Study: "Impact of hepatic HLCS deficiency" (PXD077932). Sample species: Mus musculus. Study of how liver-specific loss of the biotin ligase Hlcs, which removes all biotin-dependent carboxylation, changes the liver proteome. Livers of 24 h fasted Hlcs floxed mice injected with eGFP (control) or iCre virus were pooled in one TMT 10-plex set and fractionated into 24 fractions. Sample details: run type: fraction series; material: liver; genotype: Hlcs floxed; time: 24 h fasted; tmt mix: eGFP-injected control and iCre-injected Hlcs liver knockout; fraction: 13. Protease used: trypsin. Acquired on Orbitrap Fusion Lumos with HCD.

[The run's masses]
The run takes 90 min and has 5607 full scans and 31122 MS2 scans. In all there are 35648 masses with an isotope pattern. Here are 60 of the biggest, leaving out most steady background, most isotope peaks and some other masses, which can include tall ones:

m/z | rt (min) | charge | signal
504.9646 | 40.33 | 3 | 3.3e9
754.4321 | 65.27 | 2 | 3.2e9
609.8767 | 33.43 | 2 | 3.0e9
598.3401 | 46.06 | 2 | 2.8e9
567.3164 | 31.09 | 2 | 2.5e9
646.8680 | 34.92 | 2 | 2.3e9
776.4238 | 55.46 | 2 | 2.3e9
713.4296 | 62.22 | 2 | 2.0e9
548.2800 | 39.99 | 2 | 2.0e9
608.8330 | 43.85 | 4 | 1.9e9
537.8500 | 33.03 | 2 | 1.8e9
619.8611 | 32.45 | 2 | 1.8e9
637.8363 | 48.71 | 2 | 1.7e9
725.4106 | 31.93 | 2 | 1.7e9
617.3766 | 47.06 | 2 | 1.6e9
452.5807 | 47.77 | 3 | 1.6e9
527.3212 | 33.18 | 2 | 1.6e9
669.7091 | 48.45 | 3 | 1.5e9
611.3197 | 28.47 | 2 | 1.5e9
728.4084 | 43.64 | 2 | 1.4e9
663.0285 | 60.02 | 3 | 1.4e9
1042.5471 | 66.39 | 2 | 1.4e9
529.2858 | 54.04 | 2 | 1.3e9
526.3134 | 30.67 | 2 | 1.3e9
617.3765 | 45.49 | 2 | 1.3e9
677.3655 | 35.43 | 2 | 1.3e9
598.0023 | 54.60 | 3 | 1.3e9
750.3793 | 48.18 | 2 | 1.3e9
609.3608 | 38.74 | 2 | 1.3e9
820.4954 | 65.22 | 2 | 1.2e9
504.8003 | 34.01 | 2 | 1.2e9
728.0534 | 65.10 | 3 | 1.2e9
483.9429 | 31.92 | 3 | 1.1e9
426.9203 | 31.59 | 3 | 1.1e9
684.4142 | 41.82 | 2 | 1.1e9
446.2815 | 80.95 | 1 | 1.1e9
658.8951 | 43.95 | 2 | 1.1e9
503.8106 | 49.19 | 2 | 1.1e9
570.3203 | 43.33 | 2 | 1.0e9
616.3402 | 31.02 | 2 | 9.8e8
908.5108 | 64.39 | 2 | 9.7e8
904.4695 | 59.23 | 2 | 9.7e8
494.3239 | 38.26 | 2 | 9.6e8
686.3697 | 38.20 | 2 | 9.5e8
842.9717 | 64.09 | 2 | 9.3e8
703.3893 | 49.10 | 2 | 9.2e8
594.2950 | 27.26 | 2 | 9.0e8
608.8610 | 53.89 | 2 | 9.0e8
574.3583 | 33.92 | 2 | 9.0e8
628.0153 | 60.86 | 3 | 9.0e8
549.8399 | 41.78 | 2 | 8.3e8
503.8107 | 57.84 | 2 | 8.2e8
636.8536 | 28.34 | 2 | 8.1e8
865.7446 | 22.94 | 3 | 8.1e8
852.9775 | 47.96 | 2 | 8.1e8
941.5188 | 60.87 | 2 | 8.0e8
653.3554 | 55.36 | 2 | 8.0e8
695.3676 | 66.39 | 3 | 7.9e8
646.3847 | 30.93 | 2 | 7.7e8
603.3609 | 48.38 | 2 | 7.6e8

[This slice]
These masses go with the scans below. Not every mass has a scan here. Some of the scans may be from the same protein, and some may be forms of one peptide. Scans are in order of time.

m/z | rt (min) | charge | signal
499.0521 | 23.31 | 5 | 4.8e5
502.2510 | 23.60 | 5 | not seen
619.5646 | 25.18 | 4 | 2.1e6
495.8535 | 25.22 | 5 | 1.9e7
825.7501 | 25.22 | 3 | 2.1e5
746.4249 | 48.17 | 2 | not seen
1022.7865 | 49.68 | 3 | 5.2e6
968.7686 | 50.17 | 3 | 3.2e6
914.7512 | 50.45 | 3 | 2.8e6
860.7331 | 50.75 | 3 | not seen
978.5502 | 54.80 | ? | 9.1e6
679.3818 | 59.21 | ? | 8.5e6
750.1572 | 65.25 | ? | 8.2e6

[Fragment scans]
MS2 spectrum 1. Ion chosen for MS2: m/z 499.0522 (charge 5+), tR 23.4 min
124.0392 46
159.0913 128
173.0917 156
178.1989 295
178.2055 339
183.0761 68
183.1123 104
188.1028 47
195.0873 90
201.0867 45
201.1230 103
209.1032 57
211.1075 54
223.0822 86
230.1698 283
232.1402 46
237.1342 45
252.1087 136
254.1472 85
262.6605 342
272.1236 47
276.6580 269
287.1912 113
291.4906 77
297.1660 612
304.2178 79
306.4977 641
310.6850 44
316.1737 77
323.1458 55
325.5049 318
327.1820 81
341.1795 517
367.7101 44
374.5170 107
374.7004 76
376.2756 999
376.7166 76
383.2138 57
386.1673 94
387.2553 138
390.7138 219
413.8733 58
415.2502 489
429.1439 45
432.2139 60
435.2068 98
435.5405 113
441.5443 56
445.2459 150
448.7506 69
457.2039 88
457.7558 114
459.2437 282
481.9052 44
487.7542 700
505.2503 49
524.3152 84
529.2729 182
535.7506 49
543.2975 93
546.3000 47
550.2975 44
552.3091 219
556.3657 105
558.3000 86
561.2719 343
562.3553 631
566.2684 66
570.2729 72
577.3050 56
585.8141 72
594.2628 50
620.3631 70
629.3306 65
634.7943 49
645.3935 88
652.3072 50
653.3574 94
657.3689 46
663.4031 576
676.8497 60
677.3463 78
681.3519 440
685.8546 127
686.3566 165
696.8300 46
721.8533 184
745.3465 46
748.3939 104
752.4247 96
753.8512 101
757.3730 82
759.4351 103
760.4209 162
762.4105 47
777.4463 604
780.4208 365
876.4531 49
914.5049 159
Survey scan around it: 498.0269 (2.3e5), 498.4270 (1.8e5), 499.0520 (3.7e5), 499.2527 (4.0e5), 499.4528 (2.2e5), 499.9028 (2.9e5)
Top candidate: (tmt)-GQHEVHGM(ox)P(ox)SANAHNTWK(tmt) 90%
From: Stromal cell-derived factor 2-like protein 1 (Sdf2l1, Q9ESP1)
Peak labels:
mz,ion
159.0913,immonium W
173.0917,P(ox)S-CO internal
183.0761,P(ox)S-H2O internal
195.0873,HG internal
201.0867,P(ox)S internal
209.1032,AH internal
230.1698,whole tag
237.1342,VH internal
252.1087,HN internal
272.1236,P(ox)SA internal
276.6580,b3++
287.1912,b1
306.4977,b6+++
323.1458,NAH internal
325.5049,b7+++
341.1795,b4++
374.5170,b8+++
376.2756,y1
386.1673,P(ox)SAN internal
387.2553,a2
390.7138,b5++
415.2502,b2
448.7506,y5-H2O++
457.2039,P(ox)SANA internal
457.7558,y5++
459.2437,b6++
487.7542,b7++
524.3152,a3
550.2975,y7++
552.3091,b3
561.2719,b8++
562.3553,y2
577.3050,y8-NH3++
585.8141,y8++
594.2628,P(ox)SANAH internal
629.3306,y9++
645.3935,y3-H2O
652.3072,b10-H2O++
653.3574,a4
663.4031,y3
676.8497,y10-H2O++
677.3463,y10-NH3++
681.3519,b4
685.8546,y10++
686.3566,y10++ iso1
696.8300,b11++
752.4247,a5
753.8512,b12++
759.4351,y4-H2O
760.4209,y4-NH3
762.4105,b5-H2O
777.4463,y4
780.4208,b5
914.5049,y5

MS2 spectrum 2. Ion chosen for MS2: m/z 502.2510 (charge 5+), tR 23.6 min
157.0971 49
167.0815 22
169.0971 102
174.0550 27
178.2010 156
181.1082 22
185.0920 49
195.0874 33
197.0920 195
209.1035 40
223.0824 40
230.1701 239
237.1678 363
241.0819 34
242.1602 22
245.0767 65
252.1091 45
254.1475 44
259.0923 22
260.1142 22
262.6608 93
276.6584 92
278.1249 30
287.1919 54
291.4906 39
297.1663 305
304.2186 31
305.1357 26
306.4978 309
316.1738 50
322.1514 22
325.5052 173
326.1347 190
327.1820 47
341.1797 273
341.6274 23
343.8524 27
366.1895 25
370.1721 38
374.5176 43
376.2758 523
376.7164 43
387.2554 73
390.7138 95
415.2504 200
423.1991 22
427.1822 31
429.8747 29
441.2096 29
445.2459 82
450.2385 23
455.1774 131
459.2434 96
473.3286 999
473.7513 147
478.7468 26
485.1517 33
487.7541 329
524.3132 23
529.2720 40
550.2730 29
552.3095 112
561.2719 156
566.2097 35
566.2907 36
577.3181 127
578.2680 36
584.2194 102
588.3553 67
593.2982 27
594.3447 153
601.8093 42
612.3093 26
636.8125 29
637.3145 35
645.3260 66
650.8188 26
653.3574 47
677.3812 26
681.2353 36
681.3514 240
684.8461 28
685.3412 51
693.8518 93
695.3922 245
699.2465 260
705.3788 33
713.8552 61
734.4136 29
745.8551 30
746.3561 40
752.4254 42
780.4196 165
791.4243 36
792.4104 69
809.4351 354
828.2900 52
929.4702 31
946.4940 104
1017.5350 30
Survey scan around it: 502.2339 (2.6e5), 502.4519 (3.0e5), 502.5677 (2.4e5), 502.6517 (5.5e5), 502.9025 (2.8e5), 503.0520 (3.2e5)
Relative to scan 1, the neutral mass is about 15.99 Da heavier. The peaks in common include that scan's b5++, b6++, b6+++, b7++, b7+++, b8++, b8+++ and y1. Shifted by that mass, divided by the ion's charge: scan 1's y10++ to 693.8518.
Top candidate: (tmt)-GQHEVHGM(ox)PSANAHNTW(diox)K(tmt) 90%
From: Stromal cell-derived factor 2-like protein 1 (Sdf2l1, Q9ESP1)
Peak labels:
mz,ion
157.0971,PS-CO internal
167.0815,PS-H2O internal
181.1082,AH-CO internal
185.0920,PS internal
195.0874,HG internal
209.1035,AH internal
230.1701,whole tag
252.1091,HN internal
276.6584,b3++
287.1919,b1
306.4978,b6+++
316.1738,y5+++
325.5052,b7+++
341.1797,b4++
370.1721,PSAN internal
374.5176,b8+++
376.2758,y1
387.2554,a2
390.7138,b5++
415.2504,b2
423.1991,EVHG internal
441.2096,PSANA internal
450.2385,b6-H2O++
459.2434,b6++
473.7513,y5++
478.7468,b7-H2O++
487.7541,b7++
524.3132,a3
552.3095,b3
561.2719,b8++
566.2907,y7++
577.3181,y2-NH3
578.2680,PSANAH internal
593.2982,y8-NH3++
594.3447,y2
601.8093,y8++
636.8125,y9-NH3++
637.3145,y9-NH3++ iso1
645.3260,y9++
653.3574,a4
677.3812,y3-H2O
681.3514,b4
684.8461,y10-H2O++
685.3412,y10-NH3++
693.8518,y10++
695.3922,y3
745.8551,b12++
746.3561,b12++ iso1
752.4254,a5
780.4196,b5
791.4243,y4-H2O
792.4104,y4-NH3
809.4351,y4
929.4702,y5-NH3
946.4940,y5
1017.5350,y6

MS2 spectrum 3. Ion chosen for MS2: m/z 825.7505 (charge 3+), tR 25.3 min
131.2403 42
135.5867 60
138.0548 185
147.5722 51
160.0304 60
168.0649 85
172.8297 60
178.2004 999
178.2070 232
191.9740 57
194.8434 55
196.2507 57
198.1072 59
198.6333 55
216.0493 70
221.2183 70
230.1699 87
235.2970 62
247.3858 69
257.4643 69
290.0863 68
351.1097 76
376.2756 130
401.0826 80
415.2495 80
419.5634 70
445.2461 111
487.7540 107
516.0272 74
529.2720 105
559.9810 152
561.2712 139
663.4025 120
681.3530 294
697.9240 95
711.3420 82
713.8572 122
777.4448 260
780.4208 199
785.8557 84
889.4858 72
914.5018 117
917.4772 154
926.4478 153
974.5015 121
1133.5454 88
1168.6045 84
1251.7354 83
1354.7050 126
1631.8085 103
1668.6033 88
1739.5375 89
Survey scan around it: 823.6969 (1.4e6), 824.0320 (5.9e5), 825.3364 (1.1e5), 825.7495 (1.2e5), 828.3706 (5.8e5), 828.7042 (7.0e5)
Relative to scan 1, this peptide measures about 15.99 Da lighter. Recurring here: scan 1's b4, b5, b7++, b8++, y1, y3, y4 and y5.
Top candidate: (tmt)-GQHEVHGM(ox)PSANAHNTWK(tmt) 99%
From: Stromal cell-derived factor 2-like protein 1 (Sdf2l1, Q9ESP1)
Peak labels:
mz,ion
230.1699,whole tag
376.2756,y1
415.2495,b2
487.7540,b7++
561.2712,b8++
663.4025,y3
681.3530,b4
777.4448,y4
780.4208,b5
889.4858,a6
914.5018,y5
917.4772,b6
974.5015,b7
1354.7050,y10

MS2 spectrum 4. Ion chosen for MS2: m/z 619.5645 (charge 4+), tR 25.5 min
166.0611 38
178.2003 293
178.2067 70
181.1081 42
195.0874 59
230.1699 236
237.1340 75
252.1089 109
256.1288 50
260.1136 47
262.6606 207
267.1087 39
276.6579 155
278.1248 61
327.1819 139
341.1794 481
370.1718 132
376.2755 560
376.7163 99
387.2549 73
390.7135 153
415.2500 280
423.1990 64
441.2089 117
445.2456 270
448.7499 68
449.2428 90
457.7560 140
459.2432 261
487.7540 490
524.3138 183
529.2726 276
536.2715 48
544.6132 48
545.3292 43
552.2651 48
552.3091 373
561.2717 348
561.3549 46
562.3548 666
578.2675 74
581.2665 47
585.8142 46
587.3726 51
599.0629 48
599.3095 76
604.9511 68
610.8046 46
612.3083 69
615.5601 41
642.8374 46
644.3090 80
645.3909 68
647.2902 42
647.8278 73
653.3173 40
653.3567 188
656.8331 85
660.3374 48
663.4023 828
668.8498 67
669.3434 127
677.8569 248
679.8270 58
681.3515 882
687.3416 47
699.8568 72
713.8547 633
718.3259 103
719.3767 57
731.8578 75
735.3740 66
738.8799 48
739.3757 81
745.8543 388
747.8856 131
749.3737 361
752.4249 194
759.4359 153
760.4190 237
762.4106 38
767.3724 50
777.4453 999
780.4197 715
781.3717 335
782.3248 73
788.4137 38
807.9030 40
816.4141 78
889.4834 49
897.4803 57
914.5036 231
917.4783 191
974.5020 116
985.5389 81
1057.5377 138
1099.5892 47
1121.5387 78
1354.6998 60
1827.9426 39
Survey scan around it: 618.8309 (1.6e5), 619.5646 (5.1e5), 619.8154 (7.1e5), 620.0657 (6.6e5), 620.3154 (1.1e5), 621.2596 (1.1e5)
The same neutral mass as scan 3, in a different charge state and at about the same time. Recurring here: that scan's b7, b7++, b8++, y1, y3, y4, y5 and y10.
Top candidate: (tmt)-GQHEVHGM(ox)PSANAHNTWK(tmt) 99%
From: Stromal cell-derived factor 2-like protein 1 (Sdf2l1, Q9ESP1)
Peak labels:
mz,ion
195.0874,HG internal
230.1699,whole tag
237.1340,VH internal
252.1089,HN internal
256.1288,PSA internal
267.1087,HE internal
276.6579,b3++
341.1794,b4++
370.1718,PSAN internal
376.2755,y1
387.2549,a2
390.7135,b5++
415.2500,b2
423.1990,EVHG internal
441.2089,PSANA internal
448.7499,y5-H2O++
449.2428,y5-NH3++
457.7560,y5++
459.2432,b6++
487.7540,b7++
524.3138,a3
545.3292,y2-NH3
552.2651,b8-H2O++
552.3091,b3
561.2717,b8++
562.3548,y2
578.2675,PSANAH internal
585.8142,y8++
604.9511,b15+++
644.3090,b10-H2O++
645.3909,y3-H2O
653.3173,b10++
653.3567,a4
663.4023,y3
668.8498,y10-H2O++
669.3434,y10-NH3++
677.8569,y10++
679.8270,b11-H2O++
681.3515,b4
745.8543,b12++
752.4249,a5
759.4359,y4-H2O
760.4190,y4-NH3
762.4106,b5-H2O
777.4453,y4
780.4197,b5
781.3717,b13++
889.4834,a6
897.4803,y5-NH3
914.5036,y5
917.4783,b6
974.5020,b7
985.5389,y6
1057.5377,b8-CH4SO
1099.5892,y7
1121.5387,b8
1354.6998,y10

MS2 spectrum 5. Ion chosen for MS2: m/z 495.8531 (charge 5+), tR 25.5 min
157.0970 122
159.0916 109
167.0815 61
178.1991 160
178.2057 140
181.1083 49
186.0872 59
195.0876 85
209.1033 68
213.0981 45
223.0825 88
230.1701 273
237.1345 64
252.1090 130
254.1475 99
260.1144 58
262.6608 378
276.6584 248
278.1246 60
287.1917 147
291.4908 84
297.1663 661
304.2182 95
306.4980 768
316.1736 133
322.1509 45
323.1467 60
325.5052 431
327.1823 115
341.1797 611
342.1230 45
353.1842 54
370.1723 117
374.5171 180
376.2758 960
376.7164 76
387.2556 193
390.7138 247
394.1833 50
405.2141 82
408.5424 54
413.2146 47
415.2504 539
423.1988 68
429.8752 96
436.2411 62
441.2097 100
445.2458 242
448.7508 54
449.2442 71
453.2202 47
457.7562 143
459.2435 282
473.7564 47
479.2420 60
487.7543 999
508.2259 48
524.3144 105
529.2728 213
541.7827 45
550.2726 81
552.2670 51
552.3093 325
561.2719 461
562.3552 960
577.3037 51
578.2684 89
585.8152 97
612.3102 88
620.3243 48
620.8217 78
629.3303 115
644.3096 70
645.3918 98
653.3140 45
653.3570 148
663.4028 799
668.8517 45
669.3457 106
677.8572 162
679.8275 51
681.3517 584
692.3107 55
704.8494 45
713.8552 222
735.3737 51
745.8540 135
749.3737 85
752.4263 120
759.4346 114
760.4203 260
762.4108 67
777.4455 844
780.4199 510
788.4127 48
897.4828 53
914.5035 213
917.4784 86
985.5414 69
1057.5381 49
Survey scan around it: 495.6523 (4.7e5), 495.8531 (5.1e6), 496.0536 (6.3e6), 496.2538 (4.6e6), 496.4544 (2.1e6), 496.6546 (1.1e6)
The same neutral mass as scan 4, in a different charge state and at about the same time. Shared peaks include that scan's y2, y3, y4, y5, y5++, y6, y8++ and y10++.
Top candidate: (tmt)-GQHEVHGM(ox)PSANAHNTWK(tmt) 99%
From: Stromal cell-derived factor 2-like protein 1 (Sdf2l1, Q9ESP1)
Peak labels:
mz,ion
159.0916,immonium W
181.1083,AH-CO internal
186.0872,AN internal
195.0876,HG internal
209.1033,AH internal
230.1701,whole tag
237.1345,VH internal
252.1090,HN internal
276.6584,b3++
287.1917,b1
306.4980,b6+++
323.1467,NAH internal
325.5052,b7+++
341.1797,b4++
342.1230,HGM(ox) internal
370.1723,PSAN internal
374.5171,b8+++
376.2758,y1
387.2556,a2
390.7138,b5++
394.1833,ANAH internal
415.2504,b2
423.1988,EVHG internal
441.2097,PSANA internal
448.7508,y5-H2O++
449.2442,y5-NH3++
457.7562,y5++
459.2435,b6++
479.2420,b7-NH3++
487.7543,b7++
524.3144,a3
541.7827,y7-NH3++
552.2670,b8-H2O++
552.3093,b3
561.2719,b8++
562.3552,y2
577.3037,y8-NH3++
578.2684,PSANAH internal
585.8152,y8++
620.3243,y9-H2O++
620.8217,y9-NH3++
629.3303,y9++
644.3096,b10-H2O++
645.3918,y3-H2O
653.3140,b10++
653.3570,a4
663.4028,y3
668.8517,y10-H2O++
669.3457,y10-NH3++
677.8572,y10++
679.8275,b11-H2O++
681.3517,b4
745.8540,b12++
752.4263,a5
759.4346,y4-H2O
760.4203,y4-NH3
762.4108,b5-H2O
777.4455,y4
780.4199,b5
897.4828,y5-NH3
914.5035,y5
917.4784,b6
985.5414,y6
1057.5381,b8-CH4SO

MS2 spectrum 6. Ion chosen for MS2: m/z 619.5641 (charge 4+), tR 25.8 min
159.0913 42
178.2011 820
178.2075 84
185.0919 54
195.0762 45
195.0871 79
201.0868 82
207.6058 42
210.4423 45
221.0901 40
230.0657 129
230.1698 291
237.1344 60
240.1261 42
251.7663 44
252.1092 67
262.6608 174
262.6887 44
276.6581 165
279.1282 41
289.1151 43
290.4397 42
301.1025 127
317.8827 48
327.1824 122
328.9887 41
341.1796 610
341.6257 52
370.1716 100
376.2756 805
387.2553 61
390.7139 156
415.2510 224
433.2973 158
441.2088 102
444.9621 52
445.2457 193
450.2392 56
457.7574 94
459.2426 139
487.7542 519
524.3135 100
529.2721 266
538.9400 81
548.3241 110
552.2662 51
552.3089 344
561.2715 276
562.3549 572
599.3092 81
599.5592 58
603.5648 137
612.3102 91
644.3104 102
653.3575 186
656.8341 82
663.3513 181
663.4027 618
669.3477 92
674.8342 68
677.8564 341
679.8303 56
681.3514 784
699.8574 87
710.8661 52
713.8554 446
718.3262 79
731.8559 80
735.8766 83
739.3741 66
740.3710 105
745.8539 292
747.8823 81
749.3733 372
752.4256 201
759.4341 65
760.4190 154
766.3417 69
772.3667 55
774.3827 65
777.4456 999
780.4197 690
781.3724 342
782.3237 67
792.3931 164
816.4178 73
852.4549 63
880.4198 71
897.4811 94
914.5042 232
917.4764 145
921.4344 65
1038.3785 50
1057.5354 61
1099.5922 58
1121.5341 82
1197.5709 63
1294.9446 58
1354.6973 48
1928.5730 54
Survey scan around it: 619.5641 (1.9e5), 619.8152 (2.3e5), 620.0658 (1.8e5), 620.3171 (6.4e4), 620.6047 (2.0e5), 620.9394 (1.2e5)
The same precursor as scan 4 and at about the same time. Recurring here: that scan's y2, y3, y4, y5, y5++, y7, y10 and y10++.
Top candidate: (tmt)-GQHEVHGM(ox)PSANAHNTWK(tmt) 99%
From: Stromal cell-derived factor 2-like protein 1 (Sdf2l1, Q9ESP1)
Peak labels:
mz,ion
159.0913,immonium W
185.0919,PS internal
195.0871,HG internal
230.1698,whole tag
237.1344,VH internal
252.1092,HN internal
276.6581,b3++
341.1796,b4++
370.1716,PSAN internal
376.2756,y1
387.2553,a2
390.7139,b5++
415.2510,b2
441.2088,PSANA internal
450.2392,b6-H2O++
457.7574,y5++
459.2426,b6++
487.7542,b7++
524.3135,a3
552.2662,b8-H2O++
552.3089,b3
561.2715,b8++
562.3549,y2
603.5648,precursor-CH4SO++++
644.3104,b10-H2O++
653.3575,a4
663.4027,y3
669.3477,y10-NH3++
677.8564,y10++
679.8303,b11-H2O++
681.3514,b4
745.8539,b12++
752.4256,a5
759.4341,y4-H2O
760.4190,y4-NH3
772.3667,b13-H2O++
777.4456,y4
780.4197,b5
781.3724,b13++
897.4811,y5-NH3
914.5042,y5
917.4764,b6
1057.5354,b8-CH4SO
1099.5922,y7
1121.5341,b8
1354.6973,y10

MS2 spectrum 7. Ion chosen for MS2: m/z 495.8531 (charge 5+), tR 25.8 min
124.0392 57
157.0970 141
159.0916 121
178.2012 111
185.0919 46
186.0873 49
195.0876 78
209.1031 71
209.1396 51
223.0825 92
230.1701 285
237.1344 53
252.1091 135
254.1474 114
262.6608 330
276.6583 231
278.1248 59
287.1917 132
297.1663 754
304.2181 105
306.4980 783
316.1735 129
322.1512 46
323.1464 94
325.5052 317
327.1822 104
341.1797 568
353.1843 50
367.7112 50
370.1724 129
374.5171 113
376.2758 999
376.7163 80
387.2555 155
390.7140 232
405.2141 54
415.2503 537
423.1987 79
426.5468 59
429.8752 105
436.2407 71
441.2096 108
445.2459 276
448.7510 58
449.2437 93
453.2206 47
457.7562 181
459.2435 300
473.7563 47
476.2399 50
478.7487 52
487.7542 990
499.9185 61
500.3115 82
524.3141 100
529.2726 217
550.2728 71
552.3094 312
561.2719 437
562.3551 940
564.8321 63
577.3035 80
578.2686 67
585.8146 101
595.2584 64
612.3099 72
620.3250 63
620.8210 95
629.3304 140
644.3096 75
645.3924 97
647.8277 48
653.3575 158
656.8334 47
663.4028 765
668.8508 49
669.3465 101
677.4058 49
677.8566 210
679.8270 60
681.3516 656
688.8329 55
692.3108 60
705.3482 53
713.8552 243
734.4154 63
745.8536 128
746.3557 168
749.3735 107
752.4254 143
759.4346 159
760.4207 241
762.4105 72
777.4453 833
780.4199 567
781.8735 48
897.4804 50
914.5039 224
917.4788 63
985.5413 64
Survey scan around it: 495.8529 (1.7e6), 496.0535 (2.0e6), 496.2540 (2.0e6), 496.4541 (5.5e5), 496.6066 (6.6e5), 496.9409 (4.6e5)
The same precursor as scan 5 and at about the same time. Shared peaks include that scan's y3, y4, y5, y5++, y6, y8++, y9++ and y10++.
Top candidate: (tmt)-GQHEVHGM(ox)PSANAHNTWK(tmt) 99%
From: Stromal cell-derived factor 2-like protein 1 (Sdf2l1, Q9ESP1)
Peak labels:
mz,ion
157.0970,PS-CO internal
159.0916,immonium W
185.0919,PS internal
186.0873,AN internal
195.0876,HG internal
209.1031,AH internal
209.1396,VH-CO internal
230.1701,whole tag
237.1344,VH internal
252.1091,HN internal
276.6583,b3++
287.1917,b1
306.4980,b6+++
323.1464,NAH internal
325.5052,b7+++
341.1797,b4++
370.1724,PSAN internal
374.5171,b8+++
376.2758,y1
387.2555,a2
390.7140,b5++
415.2503,b2
423.1987,EVHG internal
441.2096,PSANA internal
448.7510,y5-H2O++
449.2437,y5-NH3++
457.7562,y5++
459.2435,b6++
478.7487,b7-H2O++
487.7542,b7++
524.3141,a3
552.3094,b3
561.2719,b8++
562.3551,y2
577.3035,y8-NH3++
578.2686,PSANAH internal
585.8146,y8++
620.3250,y9-H2O++
620.8210,y9-NH3++
629.3304,y9++
644.3096,b10-H2O++
645.3924,y3-H2O
653.3575,a4
663.4028,y3
668.8508,y10-H2O++
669.3465,y10-NH3++
677.8566,y10++
679.8270,b11-H2O++
681.3516,b4
688.8329,b11++
745.8536,b12++
746.3557,b12++ iso1
752.4254,a5
759.4346,y4-H2O
760.4207,y4-NH3
762.4105,b5-H2O
777.4453,y4
780.4199,b5
897.4804,y5-NH3
914.5039,y5
917.4788,b6
985.5413,y6

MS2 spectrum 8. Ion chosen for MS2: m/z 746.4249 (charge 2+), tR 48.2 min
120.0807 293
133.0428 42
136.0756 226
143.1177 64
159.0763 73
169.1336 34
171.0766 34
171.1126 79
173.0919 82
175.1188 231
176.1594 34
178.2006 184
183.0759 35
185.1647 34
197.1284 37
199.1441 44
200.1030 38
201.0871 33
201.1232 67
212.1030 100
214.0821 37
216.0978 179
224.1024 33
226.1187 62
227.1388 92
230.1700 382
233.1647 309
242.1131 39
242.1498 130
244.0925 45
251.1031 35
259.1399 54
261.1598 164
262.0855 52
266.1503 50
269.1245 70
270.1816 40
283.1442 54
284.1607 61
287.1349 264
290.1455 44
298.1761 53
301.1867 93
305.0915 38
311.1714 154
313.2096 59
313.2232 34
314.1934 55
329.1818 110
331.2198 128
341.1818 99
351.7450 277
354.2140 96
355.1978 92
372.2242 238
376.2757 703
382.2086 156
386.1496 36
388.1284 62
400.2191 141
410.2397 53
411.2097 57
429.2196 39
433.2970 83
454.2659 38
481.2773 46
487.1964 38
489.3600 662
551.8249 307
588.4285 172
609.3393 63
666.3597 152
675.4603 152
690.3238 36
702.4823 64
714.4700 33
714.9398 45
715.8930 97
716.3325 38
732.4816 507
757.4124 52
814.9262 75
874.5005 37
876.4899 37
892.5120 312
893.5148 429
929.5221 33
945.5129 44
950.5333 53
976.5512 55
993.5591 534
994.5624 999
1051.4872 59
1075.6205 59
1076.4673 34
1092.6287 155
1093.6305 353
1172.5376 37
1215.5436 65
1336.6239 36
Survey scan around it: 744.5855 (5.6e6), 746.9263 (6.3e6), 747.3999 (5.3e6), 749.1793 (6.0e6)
Top candidate: ASAGLVTC(cam)GSVLK(tmt) 99%
From: Stromal cell-derived factor 2-like protein 1 (Sdf2l1, Q9ESP1)
Peak labels:
mz,ion
133.0428,immonium C(cam)
159.0763,b2
212.1030,b3-H2O
216.0978,SAG internal
230.1700,whole tag
242.1498,AGL internal
259.1399,a4
269.1245,b4-H2O
270.1816,GLV internal
287.1349,b4
305.0915,C(cam)GS internal
329.1818,SAGL internal
372.2242,a5
376.2757,y1
382.2086,b5-H2O
400.2191,b5
481.2773,b6-H2O
489.3600,y2
588.4285,y3
675.4603,y4
714.4700,y5-H2O
732.4816,y5
874.5005,y6-H2O
892.5120,y6
993.5591,y7
1092.6287,y8

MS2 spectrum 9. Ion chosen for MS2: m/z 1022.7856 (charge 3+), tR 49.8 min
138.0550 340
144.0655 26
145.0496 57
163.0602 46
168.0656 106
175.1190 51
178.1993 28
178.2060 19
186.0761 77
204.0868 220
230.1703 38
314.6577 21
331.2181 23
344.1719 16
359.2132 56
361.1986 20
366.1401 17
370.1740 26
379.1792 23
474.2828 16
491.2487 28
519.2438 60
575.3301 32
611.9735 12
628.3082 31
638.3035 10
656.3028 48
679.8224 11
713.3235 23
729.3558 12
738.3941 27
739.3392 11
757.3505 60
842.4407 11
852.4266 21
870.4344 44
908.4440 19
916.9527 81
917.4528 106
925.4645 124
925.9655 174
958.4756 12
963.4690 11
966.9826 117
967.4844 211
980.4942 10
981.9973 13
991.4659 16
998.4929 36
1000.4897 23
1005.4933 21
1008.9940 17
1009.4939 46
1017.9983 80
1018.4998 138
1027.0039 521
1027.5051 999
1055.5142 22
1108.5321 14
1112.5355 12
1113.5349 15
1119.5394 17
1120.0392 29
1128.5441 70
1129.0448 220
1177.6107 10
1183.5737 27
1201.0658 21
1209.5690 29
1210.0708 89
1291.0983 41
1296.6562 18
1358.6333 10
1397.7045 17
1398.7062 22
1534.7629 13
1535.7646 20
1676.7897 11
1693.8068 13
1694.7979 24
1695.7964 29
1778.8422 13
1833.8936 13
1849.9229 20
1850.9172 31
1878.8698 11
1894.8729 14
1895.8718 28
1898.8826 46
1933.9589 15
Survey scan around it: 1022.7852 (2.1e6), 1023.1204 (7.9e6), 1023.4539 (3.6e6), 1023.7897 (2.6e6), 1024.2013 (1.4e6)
Top candidate: (tmt)-EC(cam)HTIQN(HexNAc2Hex5)YTLWR 90%
From: Cathepsin Z (Ctsz, Q9WUU7)
Peak labels:
mz,ion
138.0550,HexNAc fragment
144.0655,HexNAc fragment
168.0656,HexNAc-2H2O
175.1190,y1
186.0761,HexNAc-H2O
204.0868,HexNAc
230.1703,whole tag
331.2181,a1
344.1719,y2-NH3
359.2132,b1
361.1986,y2
366.1401,HexHexNAc
370.1740,b4-H2O++
379.1792,b4++
474.2828,y3
491.2487,a2
519.2438,b2
575.3301,y4
628.3082,a3
638.3035,b8++
656.3028,b3
679.8224,b9-H2O++
729.3558,a4
738.3941,y5
739.3392,b4-H2O
757.3505,b4
842.4407,a5
870.4344,b5
925.4645,Y0++
925.9655,Y0++ iso1
963.4690,y7-NH3
980.4942,y7
998.4929,b6
1027.0039,Y1++
1027.5051,Y1++ iso1
1112.5355,b7
1113.5349,b7 iso1
1128.5441,Y2++
1177.6107,y9-NH3
1209.5690,Y3++
1358.6333,b9-H2O
1849.9229,Y0
1850.9172,Y0 iso1

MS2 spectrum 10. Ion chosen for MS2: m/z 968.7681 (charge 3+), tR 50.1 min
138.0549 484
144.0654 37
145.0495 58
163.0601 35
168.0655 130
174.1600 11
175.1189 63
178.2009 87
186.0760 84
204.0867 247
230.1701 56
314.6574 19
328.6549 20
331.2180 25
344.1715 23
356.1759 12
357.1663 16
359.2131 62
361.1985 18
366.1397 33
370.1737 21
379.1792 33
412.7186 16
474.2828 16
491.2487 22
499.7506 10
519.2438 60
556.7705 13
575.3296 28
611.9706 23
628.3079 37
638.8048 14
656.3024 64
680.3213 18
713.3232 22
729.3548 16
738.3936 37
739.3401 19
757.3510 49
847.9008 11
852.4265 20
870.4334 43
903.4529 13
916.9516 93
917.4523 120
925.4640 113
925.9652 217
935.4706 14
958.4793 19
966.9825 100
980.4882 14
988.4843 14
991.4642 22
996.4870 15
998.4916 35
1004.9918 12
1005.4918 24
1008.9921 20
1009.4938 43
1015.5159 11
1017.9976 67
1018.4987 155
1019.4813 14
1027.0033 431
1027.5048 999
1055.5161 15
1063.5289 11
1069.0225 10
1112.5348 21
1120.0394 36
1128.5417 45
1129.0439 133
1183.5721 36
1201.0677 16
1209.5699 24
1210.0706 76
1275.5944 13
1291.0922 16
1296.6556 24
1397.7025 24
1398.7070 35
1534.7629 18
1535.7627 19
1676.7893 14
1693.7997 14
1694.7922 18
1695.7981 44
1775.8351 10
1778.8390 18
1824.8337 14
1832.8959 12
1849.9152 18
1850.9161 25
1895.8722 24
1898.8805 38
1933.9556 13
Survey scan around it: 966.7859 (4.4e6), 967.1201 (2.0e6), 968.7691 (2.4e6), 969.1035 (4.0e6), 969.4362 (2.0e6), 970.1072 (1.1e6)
Top candidate: (tmt)-EC(cam)HTIQN(HexNAc2Hex4)YTLWR 90%
From: Cathepsin Z (Ctsz, Q9WUU7)
Peak labels:
mz,ion
138.0549,HexNAc fragment
144.0654,HexNAc fragment
168.0655,HexNAc-2H2O
175.1189,y1
186.0760,HexNAc-H2O
204.0867,HexNAc
230.1701,whole tag
328.6549,b3++
331.2180,a1
344.1715,y2-NH3
359.2131,b1
361.1985,y2
366.1397,HexHexNAc
370.1737,b4-H2O++
379.1792,b4++
474.2828,y3
491.2487,a2
499.7506,b6++
519.2438,b2
556.7705,b7++
575.3296,y4
628.3079,a3
656.3024,b3
729.3548,a4
738.3936,y5
739.3401,b4-H2O
757.3510,b4
870.4334,b5
925.4640,Y0++
925.9652,Y0++ iso1
980.4882,y7
998.4916,b6
1027.0033,Y1++
1027.5048,Y1++ iso1
1112.5348,b7
1128.5417,Y2++
1209.5699,Y3++
1275.5944,b8
1849.9152,Y0
1850.9161,Y0 iso1

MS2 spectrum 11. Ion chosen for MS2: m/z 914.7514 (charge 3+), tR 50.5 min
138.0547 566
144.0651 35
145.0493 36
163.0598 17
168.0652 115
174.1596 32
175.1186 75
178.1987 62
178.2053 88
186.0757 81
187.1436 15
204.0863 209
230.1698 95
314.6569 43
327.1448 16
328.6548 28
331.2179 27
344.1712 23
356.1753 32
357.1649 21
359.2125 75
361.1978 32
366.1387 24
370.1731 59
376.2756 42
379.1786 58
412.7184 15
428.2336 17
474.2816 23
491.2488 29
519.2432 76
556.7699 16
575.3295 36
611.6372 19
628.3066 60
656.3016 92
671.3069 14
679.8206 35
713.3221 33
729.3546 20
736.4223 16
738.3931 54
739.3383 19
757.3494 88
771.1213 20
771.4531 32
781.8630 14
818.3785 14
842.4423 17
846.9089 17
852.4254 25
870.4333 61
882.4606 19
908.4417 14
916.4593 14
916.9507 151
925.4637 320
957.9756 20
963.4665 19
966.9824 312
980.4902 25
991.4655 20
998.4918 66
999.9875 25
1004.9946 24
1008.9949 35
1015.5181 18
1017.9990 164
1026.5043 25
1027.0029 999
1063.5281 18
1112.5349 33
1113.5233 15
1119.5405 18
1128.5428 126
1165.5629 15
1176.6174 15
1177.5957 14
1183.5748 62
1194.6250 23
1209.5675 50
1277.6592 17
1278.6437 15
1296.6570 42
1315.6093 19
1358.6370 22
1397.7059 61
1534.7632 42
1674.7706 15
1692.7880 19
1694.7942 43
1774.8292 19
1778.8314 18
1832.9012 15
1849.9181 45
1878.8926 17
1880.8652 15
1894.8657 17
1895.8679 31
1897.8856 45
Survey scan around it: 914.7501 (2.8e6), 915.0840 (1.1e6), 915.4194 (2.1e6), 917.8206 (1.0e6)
Top candidate: (tmt)-EC(cam)HTIQN(HexNAc2Hex3)YTLWR 90%
From: Cathepsin Z (Ctsz, Q9WUU7)
Peak labels:
mz,ion
138.0547,HexNAc fragment
144.0651,HexNAc fragment
168.0652,HexNAc-2H2O
175.1186,y1
186.0757,HexNAc-H2O
204.0863,HexNAc
230.1698,whole tag
328.6548,b3++
331.2179,a1
344.1712,y2-NH3
359.2125,b1
361.1978,y2
366.1387,HexHexNAc
370.1731,b4-H2O++
379.1786,b4++
474.2816,y3
491.2488,a2
519.2432,b2
556.7699,b7++
575.3295,y4
628.3066,a3
656.3016,b3
679.8206,b9-H2O++
729.3546,a4
738.3931,y5
739.3383,b4-H2O
757.3494,b4
842.4423,a5
870.4333,b5
925.4637,Y0++
963.4665,y7-NH3
980.4902,y7
998.4918,b6
1027.0029,Y1++
1112.5349,b7
1128.5428,Y2++
1176.6174,y9-H2O
1177.5957,y9-NH3
1194.6250,y9
1209.5675,Y3++
1358.6370,b9-H2O
1849.9181,Y0

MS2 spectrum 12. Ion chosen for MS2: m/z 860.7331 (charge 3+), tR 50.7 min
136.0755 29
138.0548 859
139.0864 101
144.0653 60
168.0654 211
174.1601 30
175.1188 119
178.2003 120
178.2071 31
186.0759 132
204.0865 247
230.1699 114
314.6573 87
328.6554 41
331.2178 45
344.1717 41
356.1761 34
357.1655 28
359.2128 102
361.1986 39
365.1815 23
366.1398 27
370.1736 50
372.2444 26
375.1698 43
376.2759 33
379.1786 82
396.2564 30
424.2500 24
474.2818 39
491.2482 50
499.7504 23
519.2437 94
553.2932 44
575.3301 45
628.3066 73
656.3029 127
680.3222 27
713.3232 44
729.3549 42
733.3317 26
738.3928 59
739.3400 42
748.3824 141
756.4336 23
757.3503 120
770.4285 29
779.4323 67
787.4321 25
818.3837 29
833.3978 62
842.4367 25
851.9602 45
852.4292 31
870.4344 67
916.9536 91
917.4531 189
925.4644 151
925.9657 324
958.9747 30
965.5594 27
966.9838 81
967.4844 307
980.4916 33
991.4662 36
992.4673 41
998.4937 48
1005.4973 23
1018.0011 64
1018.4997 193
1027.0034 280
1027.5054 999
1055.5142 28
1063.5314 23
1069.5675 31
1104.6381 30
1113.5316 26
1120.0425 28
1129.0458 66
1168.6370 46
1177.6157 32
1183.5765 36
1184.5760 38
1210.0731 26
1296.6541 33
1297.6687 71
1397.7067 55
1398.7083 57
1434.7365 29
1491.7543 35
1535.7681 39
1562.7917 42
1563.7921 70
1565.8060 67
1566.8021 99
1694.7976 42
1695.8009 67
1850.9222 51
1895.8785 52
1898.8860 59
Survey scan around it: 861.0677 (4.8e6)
Top candidate: (tmt)-EC(cam)HTIQN(HexNAc2Hex2)YTLWR 90%
From: Cathepsin Z (Ctsz, Q9WUU7)
Peak labels:
mz,ion
136.0755,immonium Y
138.0548,HexNAc fragment
144.0653,HexNAc fragment
168.0654,HexNAc-2H2O
175.1188,y1
186.0759,HexNAc-H2O
204.0865,HexNAc
230.1699,whole tag
328.6554,b3++
331.2178,a1
344.1717,y2-NH3
359.2128,b1
361.1986,y2
366.1398,HexHexNAc
370.1736,b4-H2O++
379.1786,b4++
474.2818,y3
491.2482,a2
499.7504,b6++
519.2437,b2
575.3301,y4
628.3066,a3
656.3029,b3
729.3549,a4
738.3928,y5
739.3400,b4-H2O
757.3503,b4
842.4367,a5
852.4292,y6
870.4344,b5
925.4644,Y0++
925.9657,Y0++ iso1
980.4916,y7
998.4937,b6
1027.0034,Y1++

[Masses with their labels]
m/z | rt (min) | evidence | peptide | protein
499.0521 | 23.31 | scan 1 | (tmt)-GQHEVHGM(ox)P(ox)SANAHNTWK(tmt) | Sdf2l1
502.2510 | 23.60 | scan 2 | (tmt)-GQHEVHGM(ox)PSANAHNTW(diox)K(tmt) | Sdf2l1
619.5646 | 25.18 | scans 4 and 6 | (tmt)-GQHEVHGM(ox)PSANAHNTWK(tmt) | Sdf2l1
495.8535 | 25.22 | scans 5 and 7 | (tmt)-GQHEVHGM(ox)PSANAHNTWK(tmt) | Sdf2l1
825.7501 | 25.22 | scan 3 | (tmt)-GQHEVHGM(ox)PSANAHNTWK(tmt) | Sdf2l1
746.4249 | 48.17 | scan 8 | ASAGLVTC(cam)GSVLK(tmt) | Sdf2l1
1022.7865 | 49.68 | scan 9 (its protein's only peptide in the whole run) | (tmt)-EC(cam)HTIQN(HexNAc2Hex5)YTLWR | Ctsz (rests on one peptide)
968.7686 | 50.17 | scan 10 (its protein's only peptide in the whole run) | (tmt)-EC(cam)HTIQN(HexNAc2Hex4)YTLWR | Ctsz (rests on one peptide)
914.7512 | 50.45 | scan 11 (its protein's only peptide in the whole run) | (tmt)-EC(cam)HTIQN(HexNAc2Hex3)YTLWR | Ctsz (rests on one peptide)
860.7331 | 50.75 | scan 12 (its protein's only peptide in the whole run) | (tmt)-EC(cam)HTIQN(HexNAc2Hex2)YTLWR | Ctsz (rests on one peptide)
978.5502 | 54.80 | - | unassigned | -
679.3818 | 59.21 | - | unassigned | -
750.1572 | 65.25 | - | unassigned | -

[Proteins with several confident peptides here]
- Scans 1, 2, 3, 4, 5, 6, 7 and 8: 2 peptides of Stromal cell-derived factor 2-like protein 1 (Sdf2l1, Q9ESP1). These scans cover residues 31-43 and 184-201 of its 221 residues.